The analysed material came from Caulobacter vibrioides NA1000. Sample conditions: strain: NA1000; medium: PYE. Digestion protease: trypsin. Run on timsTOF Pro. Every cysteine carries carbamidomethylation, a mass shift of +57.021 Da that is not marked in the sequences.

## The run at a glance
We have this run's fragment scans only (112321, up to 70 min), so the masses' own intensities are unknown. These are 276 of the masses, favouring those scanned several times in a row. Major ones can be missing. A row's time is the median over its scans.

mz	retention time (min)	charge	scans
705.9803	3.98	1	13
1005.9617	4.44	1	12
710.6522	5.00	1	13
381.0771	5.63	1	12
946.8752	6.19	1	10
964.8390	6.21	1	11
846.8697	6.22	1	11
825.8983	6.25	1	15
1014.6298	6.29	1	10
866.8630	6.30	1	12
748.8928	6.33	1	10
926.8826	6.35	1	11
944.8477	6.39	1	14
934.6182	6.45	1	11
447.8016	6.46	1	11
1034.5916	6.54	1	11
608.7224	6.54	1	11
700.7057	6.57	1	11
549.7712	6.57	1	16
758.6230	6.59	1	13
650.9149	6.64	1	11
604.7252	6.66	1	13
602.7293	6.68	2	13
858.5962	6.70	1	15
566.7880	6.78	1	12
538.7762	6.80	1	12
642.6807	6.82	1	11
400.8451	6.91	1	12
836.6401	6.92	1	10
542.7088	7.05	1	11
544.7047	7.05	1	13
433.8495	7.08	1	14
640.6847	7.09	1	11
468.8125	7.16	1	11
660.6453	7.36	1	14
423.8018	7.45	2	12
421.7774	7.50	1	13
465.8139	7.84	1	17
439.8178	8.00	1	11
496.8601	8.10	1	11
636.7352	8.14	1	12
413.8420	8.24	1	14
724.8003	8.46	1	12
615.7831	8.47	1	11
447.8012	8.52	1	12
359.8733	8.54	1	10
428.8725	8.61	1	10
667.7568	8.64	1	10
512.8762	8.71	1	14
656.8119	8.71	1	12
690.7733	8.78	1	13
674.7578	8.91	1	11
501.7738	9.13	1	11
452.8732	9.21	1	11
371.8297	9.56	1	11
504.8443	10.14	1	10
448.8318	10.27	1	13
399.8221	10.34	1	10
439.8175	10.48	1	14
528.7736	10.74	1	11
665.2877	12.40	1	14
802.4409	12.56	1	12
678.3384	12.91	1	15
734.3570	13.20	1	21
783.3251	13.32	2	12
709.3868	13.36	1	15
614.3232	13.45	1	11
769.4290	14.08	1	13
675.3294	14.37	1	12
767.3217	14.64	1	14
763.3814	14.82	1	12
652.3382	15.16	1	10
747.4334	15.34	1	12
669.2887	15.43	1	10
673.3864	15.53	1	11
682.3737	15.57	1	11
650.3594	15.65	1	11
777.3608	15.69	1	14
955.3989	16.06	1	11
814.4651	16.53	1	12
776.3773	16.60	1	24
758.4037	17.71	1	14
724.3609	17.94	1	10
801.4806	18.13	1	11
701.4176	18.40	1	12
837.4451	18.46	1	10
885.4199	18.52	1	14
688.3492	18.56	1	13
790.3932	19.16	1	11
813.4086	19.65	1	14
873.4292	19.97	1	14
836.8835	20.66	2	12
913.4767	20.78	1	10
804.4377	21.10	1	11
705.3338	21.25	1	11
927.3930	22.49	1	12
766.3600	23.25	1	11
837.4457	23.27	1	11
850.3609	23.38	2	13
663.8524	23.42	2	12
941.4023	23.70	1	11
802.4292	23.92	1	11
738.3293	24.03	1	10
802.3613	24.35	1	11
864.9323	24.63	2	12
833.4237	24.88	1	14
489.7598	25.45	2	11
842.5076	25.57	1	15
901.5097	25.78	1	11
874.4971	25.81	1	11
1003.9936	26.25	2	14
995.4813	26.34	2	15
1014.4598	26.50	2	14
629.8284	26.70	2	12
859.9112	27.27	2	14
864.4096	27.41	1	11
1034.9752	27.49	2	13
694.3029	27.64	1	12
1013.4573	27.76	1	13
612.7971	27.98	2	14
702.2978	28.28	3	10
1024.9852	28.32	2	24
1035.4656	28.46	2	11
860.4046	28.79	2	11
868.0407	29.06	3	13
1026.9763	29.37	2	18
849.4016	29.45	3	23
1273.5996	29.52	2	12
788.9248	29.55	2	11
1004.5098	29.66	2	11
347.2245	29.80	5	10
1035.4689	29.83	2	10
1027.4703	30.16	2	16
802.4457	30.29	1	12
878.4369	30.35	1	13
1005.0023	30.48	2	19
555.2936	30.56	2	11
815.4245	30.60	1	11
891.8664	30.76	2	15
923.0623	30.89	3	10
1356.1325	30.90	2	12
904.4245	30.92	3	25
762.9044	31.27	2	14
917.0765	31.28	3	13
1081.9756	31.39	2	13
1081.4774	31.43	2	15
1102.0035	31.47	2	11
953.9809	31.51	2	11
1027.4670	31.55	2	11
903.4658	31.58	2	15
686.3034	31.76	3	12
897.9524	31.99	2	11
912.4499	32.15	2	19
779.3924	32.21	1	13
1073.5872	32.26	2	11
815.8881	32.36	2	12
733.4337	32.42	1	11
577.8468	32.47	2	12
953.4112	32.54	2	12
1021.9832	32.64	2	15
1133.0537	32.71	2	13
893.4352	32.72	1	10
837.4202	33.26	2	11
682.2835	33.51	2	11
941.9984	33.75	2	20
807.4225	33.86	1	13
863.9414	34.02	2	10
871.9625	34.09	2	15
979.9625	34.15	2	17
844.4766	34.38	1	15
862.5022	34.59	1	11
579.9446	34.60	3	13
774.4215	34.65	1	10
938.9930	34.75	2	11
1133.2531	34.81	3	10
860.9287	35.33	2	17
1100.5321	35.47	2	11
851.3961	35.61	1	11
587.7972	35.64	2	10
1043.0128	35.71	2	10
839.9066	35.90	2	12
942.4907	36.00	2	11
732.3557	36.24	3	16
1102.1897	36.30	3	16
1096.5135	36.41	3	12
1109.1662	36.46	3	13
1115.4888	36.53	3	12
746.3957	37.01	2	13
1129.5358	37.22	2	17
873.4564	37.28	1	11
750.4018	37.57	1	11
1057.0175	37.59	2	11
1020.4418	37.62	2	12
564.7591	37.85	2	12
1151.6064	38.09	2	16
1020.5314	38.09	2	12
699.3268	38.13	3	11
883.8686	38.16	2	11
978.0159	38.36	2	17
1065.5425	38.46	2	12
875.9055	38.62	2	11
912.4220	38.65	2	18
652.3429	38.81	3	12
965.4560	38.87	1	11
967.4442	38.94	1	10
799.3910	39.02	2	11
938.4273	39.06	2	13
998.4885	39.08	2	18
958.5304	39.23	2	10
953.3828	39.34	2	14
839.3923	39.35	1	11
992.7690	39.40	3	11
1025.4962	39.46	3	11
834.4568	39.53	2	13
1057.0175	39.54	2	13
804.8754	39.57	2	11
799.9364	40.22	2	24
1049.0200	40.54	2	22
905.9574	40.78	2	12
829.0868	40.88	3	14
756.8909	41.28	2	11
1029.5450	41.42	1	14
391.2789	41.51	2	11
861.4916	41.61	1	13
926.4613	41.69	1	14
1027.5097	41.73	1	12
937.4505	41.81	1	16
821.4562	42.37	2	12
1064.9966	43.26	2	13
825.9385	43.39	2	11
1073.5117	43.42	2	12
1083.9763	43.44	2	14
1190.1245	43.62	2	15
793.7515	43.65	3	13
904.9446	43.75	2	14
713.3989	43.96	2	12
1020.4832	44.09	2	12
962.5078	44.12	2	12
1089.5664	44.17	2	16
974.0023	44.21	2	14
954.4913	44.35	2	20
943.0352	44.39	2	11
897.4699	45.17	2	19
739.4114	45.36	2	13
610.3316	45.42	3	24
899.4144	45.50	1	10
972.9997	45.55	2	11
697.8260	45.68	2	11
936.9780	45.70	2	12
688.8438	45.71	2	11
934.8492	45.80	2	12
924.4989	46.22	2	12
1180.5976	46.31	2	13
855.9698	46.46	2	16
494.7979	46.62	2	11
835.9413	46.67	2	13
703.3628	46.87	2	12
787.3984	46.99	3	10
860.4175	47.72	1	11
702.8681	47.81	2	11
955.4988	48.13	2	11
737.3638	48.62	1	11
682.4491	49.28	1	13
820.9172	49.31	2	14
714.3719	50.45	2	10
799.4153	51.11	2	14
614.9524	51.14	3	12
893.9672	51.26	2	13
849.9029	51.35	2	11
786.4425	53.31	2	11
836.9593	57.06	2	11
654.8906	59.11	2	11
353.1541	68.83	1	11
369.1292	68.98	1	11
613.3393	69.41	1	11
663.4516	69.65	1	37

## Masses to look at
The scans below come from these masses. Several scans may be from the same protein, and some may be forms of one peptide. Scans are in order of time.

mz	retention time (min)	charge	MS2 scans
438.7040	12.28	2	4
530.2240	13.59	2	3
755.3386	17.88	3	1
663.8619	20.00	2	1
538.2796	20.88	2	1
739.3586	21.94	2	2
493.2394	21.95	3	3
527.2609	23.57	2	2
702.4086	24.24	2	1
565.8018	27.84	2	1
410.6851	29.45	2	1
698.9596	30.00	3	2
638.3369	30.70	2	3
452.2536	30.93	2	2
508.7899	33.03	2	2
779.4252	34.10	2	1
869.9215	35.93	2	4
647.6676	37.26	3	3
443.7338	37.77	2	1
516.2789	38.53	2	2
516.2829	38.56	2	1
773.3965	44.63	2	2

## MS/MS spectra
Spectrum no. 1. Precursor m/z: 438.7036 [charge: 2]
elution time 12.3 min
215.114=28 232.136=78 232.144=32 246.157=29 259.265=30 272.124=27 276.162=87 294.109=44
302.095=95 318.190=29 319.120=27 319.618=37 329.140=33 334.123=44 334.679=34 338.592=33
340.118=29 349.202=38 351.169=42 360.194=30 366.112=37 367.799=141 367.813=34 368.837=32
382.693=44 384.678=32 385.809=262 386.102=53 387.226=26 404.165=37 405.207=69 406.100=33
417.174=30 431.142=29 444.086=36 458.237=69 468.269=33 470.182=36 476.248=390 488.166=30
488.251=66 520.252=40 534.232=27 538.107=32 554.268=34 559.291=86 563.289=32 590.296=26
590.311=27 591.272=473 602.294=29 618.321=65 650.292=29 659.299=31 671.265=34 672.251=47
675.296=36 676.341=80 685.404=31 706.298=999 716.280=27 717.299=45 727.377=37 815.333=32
Fragment annotation: 405.207 y3, 476.248 y4, 591.272 y5, 706.298 y6, 458.237 y4-H2O, 302.095 int. DDA, 431.142 int. DDAE
Peptide: AVDDAETR
Match confidence: secure, 99%
Other possibilities: n/a
From: Cytochrome c-type biogenesis protein ccmI (CCNA_02850, A0A0H3CBP2)

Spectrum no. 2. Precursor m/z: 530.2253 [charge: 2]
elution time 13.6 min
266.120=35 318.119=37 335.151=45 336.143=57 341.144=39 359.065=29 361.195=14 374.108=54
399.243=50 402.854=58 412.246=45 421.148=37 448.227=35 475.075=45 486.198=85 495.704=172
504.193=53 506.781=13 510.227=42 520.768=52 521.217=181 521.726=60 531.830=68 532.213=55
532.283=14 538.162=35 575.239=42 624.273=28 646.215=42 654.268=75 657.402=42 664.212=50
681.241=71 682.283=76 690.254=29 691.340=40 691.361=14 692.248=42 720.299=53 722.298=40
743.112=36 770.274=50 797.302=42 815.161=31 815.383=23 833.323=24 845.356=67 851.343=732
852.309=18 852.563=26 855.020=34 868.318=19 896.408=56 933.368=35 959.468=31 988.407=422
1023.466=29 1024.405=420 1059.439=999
Fragment annotation: 335.151 y2, 521.217 y4, 681.241 y5, 851.343 y7, 988.407 y8, 266.120 b3, 318.119 y2-NH3, 504.193 y4-NH3, 664.212 y5-NH3, 833.323 y7-H2O, 486.198 y8-NH3 2+, 361.195 b4-H2O, 1059.439 prec
Peptide: AHGLCADCR
Match confidence: secure, 98%
Other possibilities: n/a
From: Zinc uptake regulation protein (CCNA_00362, A0A0H3C4D3)

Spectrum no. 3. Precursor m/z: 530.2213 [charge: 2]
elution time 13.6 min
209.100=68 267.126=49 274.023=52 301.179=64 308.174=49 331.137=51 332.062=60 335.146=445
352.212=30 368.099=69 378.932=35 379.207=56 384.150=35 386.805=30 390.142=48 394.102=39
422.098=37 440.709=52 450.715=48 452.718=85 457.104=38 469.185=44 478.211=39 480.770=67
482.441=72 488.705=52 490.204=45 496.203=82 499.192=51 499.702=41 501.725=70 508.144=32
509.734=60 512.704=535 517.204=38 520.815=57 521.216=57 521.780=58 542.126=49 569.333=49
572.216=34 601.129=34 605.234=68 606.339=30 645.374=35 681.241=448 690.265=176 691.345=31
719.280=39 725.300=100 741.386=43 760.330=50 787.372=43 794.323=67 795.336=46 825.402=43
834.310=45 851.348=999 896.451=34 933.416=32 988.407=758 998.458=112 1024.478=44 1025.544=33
Same precursor as scan 2 and at about the same time. Shared peaks include that scan's y2, y4, y5, y7 and y8.
Fragment annotation: 335.146 y2, 521.216 y4, 681.241 y5, 794.323 y6, 851.348 y7, 988.407 y8, 209.100 b2, 379.207 b4, 725.300 b7, 834.310 y7-NH3
Peptide: AHGLCADCR
Match confidence: secure, 99%
Other possibilities: n/a
From: Zinc uptake regulation protein (CCNA_00362, A0A0H3C4D3)

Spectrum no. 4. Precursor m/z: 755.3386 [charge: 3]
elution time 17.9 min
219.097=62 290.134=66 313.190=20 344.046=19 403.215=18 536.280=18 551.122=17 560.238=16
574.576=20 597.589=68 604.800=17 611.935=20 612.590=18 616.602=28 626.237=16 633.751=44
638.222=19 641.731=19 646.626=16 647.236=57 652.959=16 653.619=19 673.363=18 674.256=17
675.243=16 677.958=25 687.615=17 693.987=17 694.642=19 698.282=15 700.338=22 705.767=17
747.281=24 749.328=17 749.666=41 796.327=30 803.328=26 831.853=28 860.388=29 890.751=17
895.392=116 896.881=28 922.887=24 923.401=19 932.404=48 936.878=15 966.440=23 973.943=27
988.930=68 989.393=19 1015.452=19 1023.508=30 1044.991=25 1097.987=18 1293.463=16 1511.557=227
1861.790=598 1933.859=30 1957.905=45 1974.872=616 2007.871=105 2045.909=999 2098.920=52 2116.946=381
Fragment annotation: 219.097 y2, 290.134 y3, 403.215 y4, 673.363 y8, 2007.871 y20, 796.327 b15 2+, 831.853 b16 2+, 1861.790 b19, 1974.872 b20, 2045.909 b21, 2116.946 b22, 922.887 b19-NH3 2+, 2098.920 b22-H2O, 749.328 prec-H2O 3+, 749.666 prec-NH3 3+
Peptide: ANAPSCGHDHHNHGVAGAALAAE
Match confidence: favoured, 65%
Other possibilities: n/a
From: Zinc uptake regulation protein (CCNA_00362, A0A0H3C4D3), if the peptide is right

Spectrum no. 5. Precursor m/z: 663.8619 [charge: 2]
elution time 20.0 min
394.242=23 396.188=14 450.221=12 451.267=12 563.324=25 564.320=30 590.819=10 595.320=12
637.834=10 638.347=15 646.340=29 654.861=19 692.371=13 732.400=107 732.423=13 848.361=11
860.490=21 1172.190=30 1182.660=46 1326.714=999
Fragment annotation: 732.400 y6, 860.490 y7, 563.324 y10 2+, 1182.660 y11, 396.188 b5, 595.320 b7, 692.371 b8, 654.861 prec-H2O 2+, 1326.714 prec
Peptide: GSGPPAKPPTVYR
Match confidence: secure, 99%
Other possibilities: n/a
From: Zinc uptake regulation protein (CCNA_00362, A0A0H3C4D3)

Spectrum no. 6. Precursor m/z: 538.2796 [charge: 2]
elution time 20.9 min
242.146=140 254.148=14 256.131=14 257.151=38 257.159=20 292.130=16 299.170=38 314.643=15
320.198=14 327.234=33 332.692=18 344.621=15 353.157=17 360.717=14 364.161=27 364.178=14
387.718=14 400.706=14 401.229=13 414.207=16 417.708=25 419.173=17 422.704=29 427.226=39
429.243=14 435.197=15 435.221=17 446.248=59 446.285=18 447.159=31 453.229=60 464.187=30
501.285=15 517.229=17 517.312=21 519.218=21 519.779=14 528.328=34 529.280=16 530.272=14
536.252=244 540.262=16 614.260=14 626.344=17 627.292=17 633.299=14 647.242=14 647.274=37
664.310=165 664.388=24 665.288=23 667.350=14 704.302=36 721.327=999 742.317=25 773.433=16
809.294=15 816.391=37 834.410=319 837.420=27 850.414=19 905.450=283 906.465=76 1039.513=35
Fragment annotation: 435.197 y3, 536.252 y4, 664.310 y5, 721.327 y6, 834.410 y7, 417.708 y7 2+, 905.450 y8, 453.229 y8 2+, 242.146 b3, 257.159 y2-H2O, 519.218 y4-NH3, 647.274 y5-NH3, 704.302 y6-NH3, 816.391 y7-H2O, 529.280 prec-H2O 2+, 299.170 int. LGQ
Peptide: GIALGQTCQK
Match confidence: secure, 99%
Other possibilities: n/a
From: Inosine-uridine nucleoside N-ribohydrolase (CCNA_02698, A0A0H3CBA8)

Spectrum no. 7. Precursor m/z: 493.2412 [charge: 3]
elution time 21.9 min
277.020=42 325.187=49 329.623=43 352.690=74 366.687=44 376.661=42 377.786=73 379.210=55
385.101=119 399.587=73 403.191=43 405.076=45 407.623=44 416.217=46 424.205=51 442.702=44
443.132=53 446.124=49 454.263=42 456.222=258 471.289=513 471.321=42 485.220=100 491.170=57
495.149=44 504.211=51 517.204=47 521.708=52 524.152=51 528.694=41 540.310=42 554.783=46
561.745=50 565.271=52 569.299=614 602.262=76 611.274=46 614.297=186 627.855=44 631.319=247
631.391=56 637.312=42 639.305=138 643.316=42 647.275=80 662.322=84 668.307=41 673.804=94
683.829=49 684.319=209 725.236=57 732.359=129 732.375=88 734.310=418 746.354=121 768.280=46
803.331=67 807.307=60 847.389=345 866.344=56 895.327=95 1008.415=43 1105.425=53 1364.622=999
Fragment annotation: 471.289 y4, 631.319 y5, 746.354 y6, 639.305 y10 2+, 1364.622 y11, 569.299 b5, 732.375 b6, 366.687 b6 2+, 847.389 b7, 424.205 b7 2+, 504.211 b8 2+, 454.263 y4-NH3, 614.297 y5-NH3, 673.804 y11-H2O 2+, 325.187 int. PNL, 456.222 int. SRPD
Peptide: LSRPDYDCPNLK
Match confidence: secure, 99%
Other possibilities: n/a
From: Ribonuclease D (CCNA_03717, A0A0H3CFR3)

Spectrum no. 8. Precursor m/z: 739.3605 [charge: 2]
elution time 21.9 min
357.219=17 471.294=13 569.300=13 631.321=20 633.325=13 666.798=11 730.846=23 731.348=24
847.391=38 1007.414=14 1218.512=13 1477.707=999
Same neutral mass as scan 7, in a different charge state and at about the same time. The peaks in common include scan 7's b5, b7, y4 and y5.
Fragment annotation: 471.294 y4, 631.321 y5, 357.219 b3, 569.300 b5, 847.391 b7, 1007.414 b8, 1218.512 b10, 730.846 prec-NH3 2+, 1477.707 prec, 731.348 prec-NH3 2+ 13C
Peptide: LSRPDYDCPNLK
Match confidence: probable, 90%
Other possibilities: n/a
From: Ribonuclease D (CCNA_03717, A0A0H3CFR3)

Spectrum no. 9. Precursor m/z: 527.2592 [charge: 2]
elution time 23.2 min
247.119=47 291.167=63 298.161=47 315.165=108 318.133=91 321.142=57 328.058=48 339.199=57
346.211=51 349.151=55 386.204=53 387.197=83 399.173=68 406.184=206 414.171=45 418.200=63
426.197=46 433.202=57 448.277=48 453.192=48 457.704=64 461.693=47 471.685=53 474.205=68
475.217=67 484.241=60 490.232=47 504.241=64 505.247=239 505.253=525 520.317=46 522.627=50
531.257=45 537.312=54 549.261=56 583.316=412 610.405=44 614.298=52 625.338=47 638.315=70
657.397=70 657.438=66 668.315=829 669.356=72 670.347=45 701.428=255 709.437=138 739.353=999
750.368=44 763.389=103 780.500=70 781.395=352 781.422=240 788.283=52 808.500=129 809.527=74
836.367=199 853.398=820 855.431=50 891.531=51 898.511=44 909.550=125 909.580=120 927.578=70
Fragment annotation: 406.184 y3, 505.253 y4, 668.315 y5, 739.353 y6, 853.398 y7, 315.165 b3, 386.204 b4, 549.261 b5, 836.367 y7-NH3, 531.257 b5-H2O, 349.151 int. NAY
Peptide: SLNAYVACR
Match confidence: secure, 99%
Other possibilities: n/a
From: Zinc uptake regulation protein (CCNA_00362, A0A0H3C4D3)

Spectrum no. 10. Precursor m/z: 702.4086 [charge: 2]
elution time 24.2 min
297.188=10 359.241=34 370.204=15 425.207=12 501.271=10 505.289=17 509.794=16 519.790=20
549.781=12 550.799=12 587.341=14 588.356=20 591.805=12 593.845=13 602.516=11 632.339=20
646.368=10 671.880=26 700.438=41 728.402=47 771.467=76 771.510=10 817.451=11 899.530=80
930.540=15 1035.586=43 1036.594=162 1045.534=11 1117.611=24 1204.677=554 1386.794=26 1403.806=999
Fragment annotation: 359.241 y3, 587.341 y5, 700.438 y6, 771.467 y7, 899.530 y8, 1036.594 y9, 1204.677 y11, 297.188 b3, 505.289 b5, 930.540 b9, 509.794 y9-H2O 2+, 593.845 y11-H2O 2+, 1403.806 prec
Peptide: AKPAHQAIIDLAR
Match confidence: secure, 99%
Other possibilities: n/a
From: Inosine-uridine nucleoside N-ribohydrolase (CCNA_02698, A0A0H3CBA8)

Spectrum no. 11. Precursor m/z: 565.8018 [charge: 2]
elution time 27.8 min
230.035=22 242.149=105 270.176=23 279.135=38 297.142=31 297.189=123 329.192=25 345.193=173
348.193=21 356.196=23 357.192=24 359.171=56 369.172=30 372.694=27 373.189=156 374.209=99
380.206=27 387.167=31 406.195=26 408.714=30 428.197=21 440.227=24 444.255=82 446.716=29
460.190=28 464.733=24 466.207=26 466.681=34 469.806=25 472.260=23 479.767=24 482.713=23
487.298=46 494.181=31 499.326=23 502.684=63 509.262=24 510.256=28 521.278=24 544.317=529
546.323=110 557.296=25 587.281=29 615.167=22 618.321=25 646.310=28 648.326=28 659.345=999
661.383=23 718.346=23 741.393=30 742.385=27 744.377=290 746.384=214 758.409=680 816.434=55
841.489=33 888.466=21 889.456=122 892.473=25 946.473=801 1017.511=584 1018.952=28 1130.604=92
Fragment annotation: 374.209 y3, 487.298 y4, 544.317 y5, 659.345 y6, 758.409 y7, 889.456 y8, 946.473 y9, 1017.511 y10, 509.262 y10 2+, 242.149 b3, 373.189 b4, 472.260 b5, 587.281 b6, 357.192 y3-NH3, 741.393 y7-NH3, 464.733 y9-H2O 2+, 345.193 a4, 557.296 prec-NH3 2+, 359.171 int. AGMV
Peptide: IAGMVDGLAQR
Match confidence: secure, 99%
Other possibilities: n/a
From: Cytochrome c-type biogenesis protein ccmI (CCNA_02850, A0A0H3CBP2)

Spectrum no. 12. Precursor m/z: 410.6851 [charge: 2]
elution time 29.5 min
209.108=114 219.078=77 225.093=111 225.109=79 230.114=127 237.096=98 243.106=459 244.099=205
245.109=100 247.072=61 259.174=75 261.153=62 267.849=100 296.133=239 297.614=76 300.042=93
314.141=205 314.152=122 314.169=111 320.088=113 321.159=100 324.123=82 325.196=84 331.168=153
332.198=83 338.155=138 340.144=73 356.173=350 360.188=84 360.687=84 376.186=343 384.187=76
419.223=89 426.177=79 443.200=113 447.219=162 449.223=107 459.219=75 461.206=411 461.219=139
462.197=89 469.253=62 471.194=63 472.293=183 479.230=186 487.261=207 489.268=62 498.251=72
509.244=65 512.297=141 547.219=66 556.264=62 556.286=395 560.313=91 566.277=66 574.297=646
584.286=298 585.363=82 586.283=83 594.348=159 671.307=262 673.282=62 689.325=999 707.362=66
Fragment annotation: 243.106 y2, 314.141 y3, 461.219 y4, 574.297 y5, 689.325 y6, 247.072 b2, 225.093 y2-H2O, 296.133 y3-H2O, 443.200 y4-H2O, 556.286 y5-H2O, 671.307 y6-H2O, 219.078 a2, 376.186 int. DIF, 447.219 int. DIFA, 469.253 int. IFAH
Peptide: MDIFAHS
Match confidence: secure, 99%
Other possibilities: n/a
From: Ribonuclease D (CCNA_03717, A0A0H3CFR3)

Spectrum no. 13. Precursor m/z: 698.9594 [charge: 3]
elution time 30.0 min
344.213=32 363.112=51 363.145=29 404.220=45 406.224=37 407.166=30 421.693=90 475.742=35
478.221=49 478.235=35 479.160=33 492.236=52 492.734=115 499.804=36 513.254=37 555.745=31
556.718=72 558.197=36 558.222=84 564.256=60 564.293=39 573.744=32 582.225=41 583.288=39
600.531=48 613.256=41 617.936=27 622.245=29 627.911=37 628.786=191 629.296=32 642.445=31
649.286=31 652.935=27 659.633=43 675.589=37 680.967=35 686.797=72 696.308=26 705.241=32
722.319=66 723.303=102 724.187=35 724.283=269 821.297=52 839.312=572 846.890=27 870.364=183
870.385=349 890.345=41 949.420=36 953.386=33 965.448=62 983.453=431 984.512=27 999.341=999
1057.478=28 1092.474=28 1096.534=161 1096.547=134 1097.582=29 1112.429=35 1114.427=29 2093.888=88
Fragment annotation: 404.220 y4, 564.256 y5, 724.283 y6, 839.312 y7, 999.341 y8, 1112.429 y9, 556.718 y9 2+, 613.256 y10 2+, 686.797 y11 2+, 722.319 y12 2+, 723.303 b8, 870.364 b9, 983.453 b10, 492.236 b10 2+, 1096.547 b11, 628.786 b12 2+, 821.297 y7-H2O, 965.448 b10-H2O
Peptide: EADGHAAAFLICDCCGATR
Match confidence: secure, 99%
Other possibilities: n/a
From: Zinc uptake regulation protein (CCNA_00362, A0A0H3C4D3)

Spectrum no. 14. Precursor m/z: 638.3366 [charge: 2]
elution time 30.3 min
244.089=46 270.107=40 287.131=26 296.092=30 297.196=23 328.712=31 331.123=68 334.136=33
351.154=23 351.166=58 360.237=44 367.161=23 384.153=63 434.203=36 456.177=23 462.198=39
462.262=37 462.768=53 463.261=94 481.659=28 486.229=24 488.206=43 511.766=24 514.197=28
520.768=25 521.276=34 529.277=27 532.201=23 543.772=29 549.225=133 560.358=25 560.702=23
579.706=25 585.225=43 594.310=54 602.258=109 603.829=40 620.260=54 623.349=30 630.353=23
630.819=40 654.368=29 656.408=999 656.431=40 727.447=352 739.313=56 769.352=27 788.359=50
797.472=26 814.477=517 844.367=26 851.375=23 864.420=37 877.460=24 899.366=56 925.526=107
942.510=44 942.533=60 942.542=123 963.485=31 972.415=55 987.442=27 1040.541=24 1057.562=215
Fragment annotation: 656.408 y6, 328.712 y6 2+, 727.447 y7, 814.477 y8, 942.533 y9, 1057.562 y10, 529.277 y10 2+, 334.136 b3, 462.198 b4, 549.225 b5, 620.260 b6, 925.526 y9-NH3, 462.768 y9-H2O 2+, 463.261 y9-NH3 2+, 1040.541 y10-NH3, 520.768 y10-NH3 2+, 594.310 y11-NH3 2+, 532.201 b5-NH3, 602.258 b6-H2O, 434.203 a4, 331.123 int. DQS
Peptide: AFDQSAPISAIR
Match confidence: probable, 90%
Other possibilities: n/a
From: Fumarylpyruvate hydrolase (CCNA_03682, A0A0H3CE09)

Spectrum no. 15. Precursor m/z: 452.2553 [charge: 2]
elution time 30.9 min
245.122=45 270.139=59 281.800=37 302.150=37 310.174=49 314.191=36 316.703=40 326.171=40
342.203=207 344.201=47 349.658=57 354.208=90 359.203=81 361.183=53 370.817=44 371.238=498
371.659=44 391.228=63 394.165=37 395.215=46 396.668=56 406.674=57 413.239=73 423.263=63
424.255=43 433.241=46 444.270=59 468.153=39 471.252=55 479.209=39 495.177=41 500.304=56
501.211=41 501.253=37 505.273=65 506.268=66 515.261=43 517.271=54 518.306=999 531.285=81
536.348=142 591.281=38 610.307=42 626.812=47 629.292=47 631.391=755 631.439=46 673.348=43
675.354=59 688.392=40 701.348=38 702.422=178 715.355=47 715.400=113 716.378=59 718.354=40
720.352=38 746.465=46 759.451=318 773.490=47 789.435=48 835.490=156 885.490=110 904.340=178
Fragment annotation: 371.238 y3, 518.306 y4, 631.391 y5, 702.422 y6, 759.451 y7, 354.208 y3-NH3, 515.261 b6-H2O
Peptide: GSGALFPVR
Match confidence: secure, 99%
Other possibilities: n/a
From: Fumarylpyruvate hydrolase (CCNA_03682, A0A0H3CE09)

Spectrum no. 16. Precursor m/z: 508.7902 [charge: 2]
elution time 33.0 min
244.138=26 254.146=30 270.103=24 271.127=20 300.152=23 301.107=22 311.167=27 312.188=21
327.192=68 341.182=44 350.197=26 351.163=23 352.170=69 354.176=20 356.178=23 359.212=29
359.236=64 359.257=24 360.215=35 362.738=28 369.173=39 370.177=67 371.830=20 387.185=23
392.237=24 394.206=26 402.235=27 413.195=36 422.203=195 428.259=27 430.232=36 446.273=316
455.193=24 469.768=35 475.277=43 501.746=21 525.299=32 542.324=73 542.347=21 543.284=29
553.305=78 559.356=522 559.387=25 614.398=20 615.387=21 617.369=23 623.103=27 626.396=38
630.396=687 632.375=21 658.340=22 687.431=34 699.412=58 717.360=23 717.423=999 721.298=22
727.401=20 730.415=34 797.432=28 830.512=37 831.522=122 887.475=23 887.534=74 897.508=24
Fragment annotation: 359.236 y3, 446.273 y4, 559.356 y5, 630.396 y6, 717.423 y7, 359.212 y7 2+, 830.512 y8, 887.534 y9, 300.152 b3, 387.185 b4, 658.340 b7, 428.259 y4-H2O, 542.324 y5-NH3, 699.412 y7-H2O, 369.173 b4-H2O, 553.305 b6-H2O
Peptide: EGLSALSIAR
Match confidence: secure, 99%
Other possibilities: n/a
From: Response regulator receiver protein DivK (divK, A0A0H3C9D0)

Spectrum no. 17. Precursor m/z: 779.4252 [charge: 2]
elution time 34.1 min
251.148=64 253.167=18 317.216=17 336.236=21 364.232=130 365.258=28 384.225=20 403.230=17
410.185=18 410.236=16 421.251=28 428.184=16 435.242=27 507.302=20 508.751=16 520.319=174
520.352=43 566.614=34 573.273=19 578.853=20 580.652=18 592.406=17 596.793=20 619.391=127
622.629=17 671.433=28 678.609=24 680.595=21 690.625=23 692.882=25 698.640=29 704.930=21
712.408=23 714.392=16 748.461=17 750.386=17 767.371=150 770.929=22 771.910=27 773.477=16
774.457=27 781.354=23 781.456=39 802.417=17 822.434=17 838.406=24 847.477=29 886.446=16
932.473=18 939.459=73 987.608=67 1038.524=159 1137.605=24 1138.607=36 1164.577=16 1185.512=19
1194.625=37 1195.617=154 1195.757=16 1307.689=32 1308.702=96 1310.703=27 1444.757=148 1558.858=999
Fragment annotation: 767.371 y6, 838.406 y7, 939.459 y8, 1038.524 y9, 1137.605 y10, 1194.625 y11, 1307.689 y12, 1444.757 y13, 251.148 b2, 364.232 b3, 421.251 b4, 520.319 b5, 619.391 b6, 987.608 b10, 1310.703 b12, 773.477 b8-H2O, 336.236 a3
Peptide: LHLGVVTAPVYCTK
Match confidence: secure, 99%
Other possibilities: n/a
From: Ribonuclease D (CCNA_03717, A0A0H3CFR3)

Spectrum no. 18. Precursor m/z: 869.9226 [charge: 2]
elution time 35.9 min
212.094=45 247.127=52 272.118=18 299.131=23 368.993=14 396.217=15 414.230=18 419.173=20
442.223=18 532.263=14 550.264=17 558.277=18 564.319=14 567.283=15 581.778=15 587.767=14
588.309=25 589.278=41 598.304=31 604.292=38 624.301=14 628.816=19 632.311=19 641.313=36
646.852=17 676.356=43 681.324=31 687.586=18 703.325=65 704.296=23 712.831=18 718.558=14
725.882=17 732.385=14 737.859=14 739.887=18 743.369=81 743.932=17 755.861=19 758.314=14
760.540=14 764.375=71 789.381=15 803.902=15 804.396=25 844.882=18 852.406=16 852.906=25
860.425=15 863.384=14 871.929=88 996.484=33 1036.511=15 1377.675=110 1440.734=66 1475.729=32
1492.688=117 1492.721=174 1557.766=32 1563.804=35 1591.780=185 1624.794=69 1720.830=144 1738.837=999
Fragment annotation: 247.127 y2, 419.173 y4, 532.263 y5, 589.278 y6, 703.325 y7, 996.484 y10, 1440.734 y14, 764.375 y15 2+, 1624.794 y16, 299.131 b3, 743.369 b7, 1036.511 b10, 604.292 b12 2+, 1377.675 b14, 1492.721 b15, 1591.780 b16, 755.861 y15-NH3 2+, 803.902 y16-H2O 2+, 804.396 y16-NH3 2+, 567.283 b11-NH3 2+, 737.859 b15-H2O 2+, 1738.837 prec
Peptide: NPSPTFVHGVNGLGDVE
Match confidence: secure, 99%
Other possibilities: n/a
From: Inosine-uridine nucleoside N-ribohydrolase (CCNA_02698, A0A0H3CBA8)

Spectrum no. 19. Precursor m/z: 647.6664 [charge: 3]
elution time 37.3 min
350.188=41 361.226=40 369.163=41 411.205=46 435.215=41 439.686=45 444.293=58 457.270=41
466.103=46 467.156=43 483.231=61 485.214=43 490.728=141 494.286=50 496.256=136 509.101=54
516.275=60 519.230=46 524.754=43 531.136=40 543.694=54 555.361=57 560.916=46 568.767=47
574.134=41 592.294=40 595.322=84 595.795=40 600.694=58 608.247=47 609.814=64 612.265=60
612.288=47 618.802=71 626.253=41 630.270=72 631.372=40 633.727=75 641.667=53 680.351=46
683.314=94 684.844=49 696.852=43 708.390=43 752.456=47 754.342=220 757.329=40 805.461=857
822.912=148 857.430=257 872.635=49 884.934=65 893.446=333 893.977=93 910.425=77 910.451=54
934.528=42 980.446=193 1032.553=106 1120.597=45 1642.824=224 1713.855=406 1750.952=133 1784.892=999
Fragment annotation: 496.256 y4, 595.322 y5, 805.461 y7, 516.275 y9 2+, 1642.824 y14, 1713.855 y15, 857.430 y15 2+, 1784.892 y16, 910.425 b9, 568.767 b11 2+, 641.667 prec-H2O 3+, 483.231 int. RPND
Peptide: GVAAERPNDPEPLVFMAK
Match confidence: probable, 90%
Other possibilities: n/a
From: Cytochrome c-type biogenesis protein ccmI (CCNA_02850, A0A0H3CBP2)

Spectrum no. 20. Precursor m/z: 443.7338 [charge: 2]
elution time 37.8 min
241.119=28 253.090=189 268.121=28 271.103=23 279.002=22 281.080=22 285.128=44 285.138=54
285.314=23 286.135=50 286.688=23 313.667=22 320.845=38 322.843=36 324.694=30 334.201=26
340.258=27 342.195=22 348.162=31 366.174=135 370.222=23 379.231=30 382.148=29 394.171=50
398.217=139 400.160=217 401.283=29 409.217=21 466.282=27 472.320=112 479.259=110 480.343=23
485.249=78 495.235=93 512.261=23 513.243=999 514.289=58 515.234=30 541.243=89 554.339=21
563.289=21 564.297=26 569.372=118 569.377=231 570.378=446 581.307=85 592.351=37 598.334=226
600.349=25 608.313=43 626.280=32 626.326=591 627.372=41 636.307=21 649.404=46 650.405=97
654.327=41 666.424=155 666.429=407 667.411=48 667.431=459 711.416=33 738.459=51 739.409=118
Fragment annotation: 398.217 b3, 513.243 b4, 626.326 b5, 313.667 b5 2+, 739.409 b6, 495.235 b4-H2O, 608.313 b5-H2O, 370.222 a3, 485.249 a4, 598.334 a5, 711.416 a6, 366.174 int. HDL, 400.160 int. FHD, 479.259 int. HDLL
Peptide: LFHDLLE
Match confidence: favoured, 75%
Other possibilities: n/a
From: Response regulator receiver protein DivK (divK, A0A0H3C9D0), if the peptide is right

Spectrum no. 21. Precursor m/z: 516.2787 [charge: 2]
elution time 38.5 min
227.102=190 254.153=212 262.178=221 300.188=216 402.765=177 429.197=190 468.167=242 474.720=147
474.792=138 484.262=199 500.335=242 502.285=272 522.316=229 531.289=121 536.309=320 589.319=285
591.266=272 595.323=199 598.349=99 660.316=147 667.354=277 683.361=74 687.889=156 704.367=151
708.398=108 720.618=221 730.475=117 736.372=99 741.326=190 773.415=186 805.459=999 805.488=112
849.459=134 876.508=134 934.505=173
Fragment annotation: 595.323 y5, 708.398 y6, 805.459 y7, 934.505 y8, 227.102 b2, 536.309 b5
Peptide: PEPLVFMAK
Match confidence: secure, 99%
Other possibilities: n/a
From: Cytochrome c-type biogenesis protein ccmI (CCNA_02850, A0A0H3CBP2)

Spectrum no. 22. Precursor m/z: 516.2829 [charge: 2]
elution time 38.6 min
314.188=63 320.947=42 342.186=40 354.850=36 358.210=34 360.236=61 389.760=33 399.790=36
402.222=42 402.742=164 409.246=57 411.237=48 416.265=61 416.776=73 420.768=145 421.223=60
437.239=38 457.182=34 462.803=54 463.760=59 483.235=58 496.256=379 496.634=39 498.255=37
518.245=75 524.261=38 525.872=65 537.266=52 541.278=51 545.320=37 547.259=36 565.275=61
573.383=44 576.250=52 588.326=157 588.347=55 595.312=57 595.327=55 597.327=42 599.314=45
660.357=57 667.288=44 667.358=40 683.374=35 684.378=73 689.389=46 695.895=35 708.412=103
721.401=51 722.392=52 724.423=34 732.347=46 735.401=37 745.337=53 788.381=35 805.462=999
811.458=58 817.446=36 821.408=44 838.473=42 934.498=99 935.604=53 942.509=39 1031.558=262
The same precursor as scan 21 and at about the same time. The peaks in common include that scan's y5, y6, y7 and y8.
Fragment annotation: 496.256 y4, 595.327 y5, 708.412 y6, 805.462 y7, 934.498 y8, 437.239 b4, 683.374 b6, 409.246 a4, 1031.558 prec
Peptide: PEPLVFMAK
Match confidence: secure, 99%
Other possibilities: n/a
From: Cytochrome c-type biogenesis protein ccmI (CCNA_02850, A0A0H3CBP2)

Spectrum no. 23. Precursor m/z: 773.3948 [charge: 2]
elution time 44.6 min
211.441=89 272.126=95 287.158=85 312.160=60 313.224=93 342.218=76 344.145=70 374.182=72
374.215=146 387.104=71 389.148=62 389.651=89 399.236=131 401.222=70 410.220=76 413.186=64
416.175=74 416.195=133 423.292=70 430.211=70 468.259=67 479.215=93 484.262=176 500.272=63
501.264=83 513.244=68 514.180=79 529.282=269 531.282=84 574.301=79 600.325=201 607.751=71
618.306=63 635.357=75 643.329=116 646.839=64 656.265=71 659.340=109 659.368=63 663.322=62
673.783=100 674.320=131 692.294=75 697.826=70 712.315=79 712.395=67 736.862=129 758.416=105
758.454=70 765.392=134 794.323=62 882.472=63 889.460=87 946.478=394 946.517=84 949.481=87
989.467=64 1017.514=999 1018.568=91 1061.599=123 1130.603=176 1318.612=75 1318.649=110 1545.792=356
Compared with scan 11, the neutral mass is about 415.19 Da heavier. Recurring here: scan 11's y3, y6, y7, y8, y9 and y10.
Fragment annotation: 374.215 y3, 659.340 y6, 758.416 y7, 889.460 y8, 946.478 y9, 1017.514 y10, 1130.603 y11, 1318.649 y13, 416.195 b4, 529.282 b5, 600.325 b6, 1545.792 prec, 272.126 int. VDG, 430.211 int. QGMI
Peptide: VQGMIAGMVDGLAQR
Match confidence: secure, 99%
Other possibilities: n/a
From: Cytochrome c-type biogenesis protein ccmI (CCNA_02850, A0A0H3CBP2)

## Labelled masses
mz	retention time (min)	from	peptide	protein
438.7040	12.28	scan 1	AVDDAETR	Cytochrome c-type biogenesis protein ccmI (A0A0H3CBP2)
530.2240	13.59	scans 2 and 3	AHGLCADCR	Zinc uptake regulation protein (A0A0H3C4D3)
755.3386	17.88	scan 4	ANAPSCGHDHHNHGVAGAALAAE (uncertain)	Zinc uptake regulation protein (A0A0H3C4D3), if the peptide is right
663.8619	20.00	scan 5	GSGPPAKPPTVYR	Zinc uptake regulation protein (A0A0H3C4D3)
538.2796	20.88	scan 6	GIALGQTCQK	Inosine-uridine nucleoside N-ribohydrolase (A0A0H3CBA8)
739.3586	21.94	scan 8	LSRPDYDCPNLK	Ribonuclease D (A0A0H3CFR3)
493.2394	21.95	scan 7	LSRPDYDCPNLK	Ribonuclease D (A0A0H3CFR3)
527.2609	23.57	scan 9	SLNAYVACR	Zinc uptake regulation protein (A0A0H3C4D3)
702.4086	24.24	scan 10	AKPAHQAIIDLAR	Inosine-uridine nucleoside N-ribohydrolase (A0A0H3CBA8)
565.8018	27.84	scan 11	IAGMVDGLAQR	Cytochrome c-type biogenesis protein ccmI (A0A0H3CBP2)
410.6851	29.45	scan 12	MDIFAHS	Ribonuclease D (A0A0H3CFR3)
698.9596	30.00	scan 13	EADGHAAAFLICDCCGATR	Zinc uptake regulation protein (A0A0H3C4D3)
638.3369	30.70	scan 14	AFDQSAPISAIR	Fumarylpyruvate hydrolase (A0A0H3CE09)
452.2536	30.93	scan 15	GSGALFPVR	Fumarylpyruvate hydrolase (A0A0H3CE09)
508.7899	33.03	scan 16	EGLSALSIAR	divK
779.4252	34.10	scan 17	LHLGVVTAPVYCTK	Ribonuclease D (A0A0H3CFR3)
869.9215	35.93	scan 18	NPSPTFVHGVNGLGDVE	Inosine-uridine nucleoside N-ribohydrolase (A0A0H3CBA8)
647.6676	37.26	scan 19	GVAAERPNDPEPLVFMAK	Cytochrome c-type biogenesis protein ccmI (A0A0H3CBP2)
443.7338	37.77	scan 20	LFHDLLE (uncertain)	divK, if the peptide is right
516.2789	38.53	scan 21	PEPLVFMAK	Cytochrome c-type biogenesis protein ccmI (A0A0H3CBP2)
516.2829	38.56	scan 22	PEPLVFMAK	Cytochrome c-type biogenesis protein ccmI (A0A0H3CBP2)
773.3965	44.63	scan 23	VQGMIAGMVDGLAQR	Cytochrome c-type biogenesis protein ccmI (A0A0H3CBP2)

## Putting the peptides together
- Scans 1, 11, 19, 21, 22 and 23: 5 peptides of Cytochrome c-type biogenesis protein ccmI (CCNA_02850, A0A0H3CBP2). These scans cover residues 28-35, 146-163 and 293-307 of its 370 residues.
- Scans 2, 3, 5, 9 and 13: 4 peptides of Zinc uptake regulation protein (CCNA_00362, A0A0H3C4D3). These scans cover residues 68-80, 96-104, 106-124 and 152-160 of its 161 residues. Scan 4 may belong here too.
- Scans 6, 10 and 18: 3 peptides of Inosine-uridine nucleoside N-ribohydrolase (CCNA_02698, A0A0H3CBA8). These scans cover residues 77-93, 104-116 and 273-282 of its 323 residues.
- Scans 7, 8, 12 and 17: 3 peptides of Ribonuclease D (CCNA_03717, A0A0H3CFR3). These scans cover residues 54-65, 89-102 and 199-205 of its 205 residues.
- Scans 14 and 15: 2 peptides of Fumarylpyruvate hydrolase (CCNA_03682, A0A0H3CE09). These scans cover residues 18-26 and 132-143 of its 226 residues.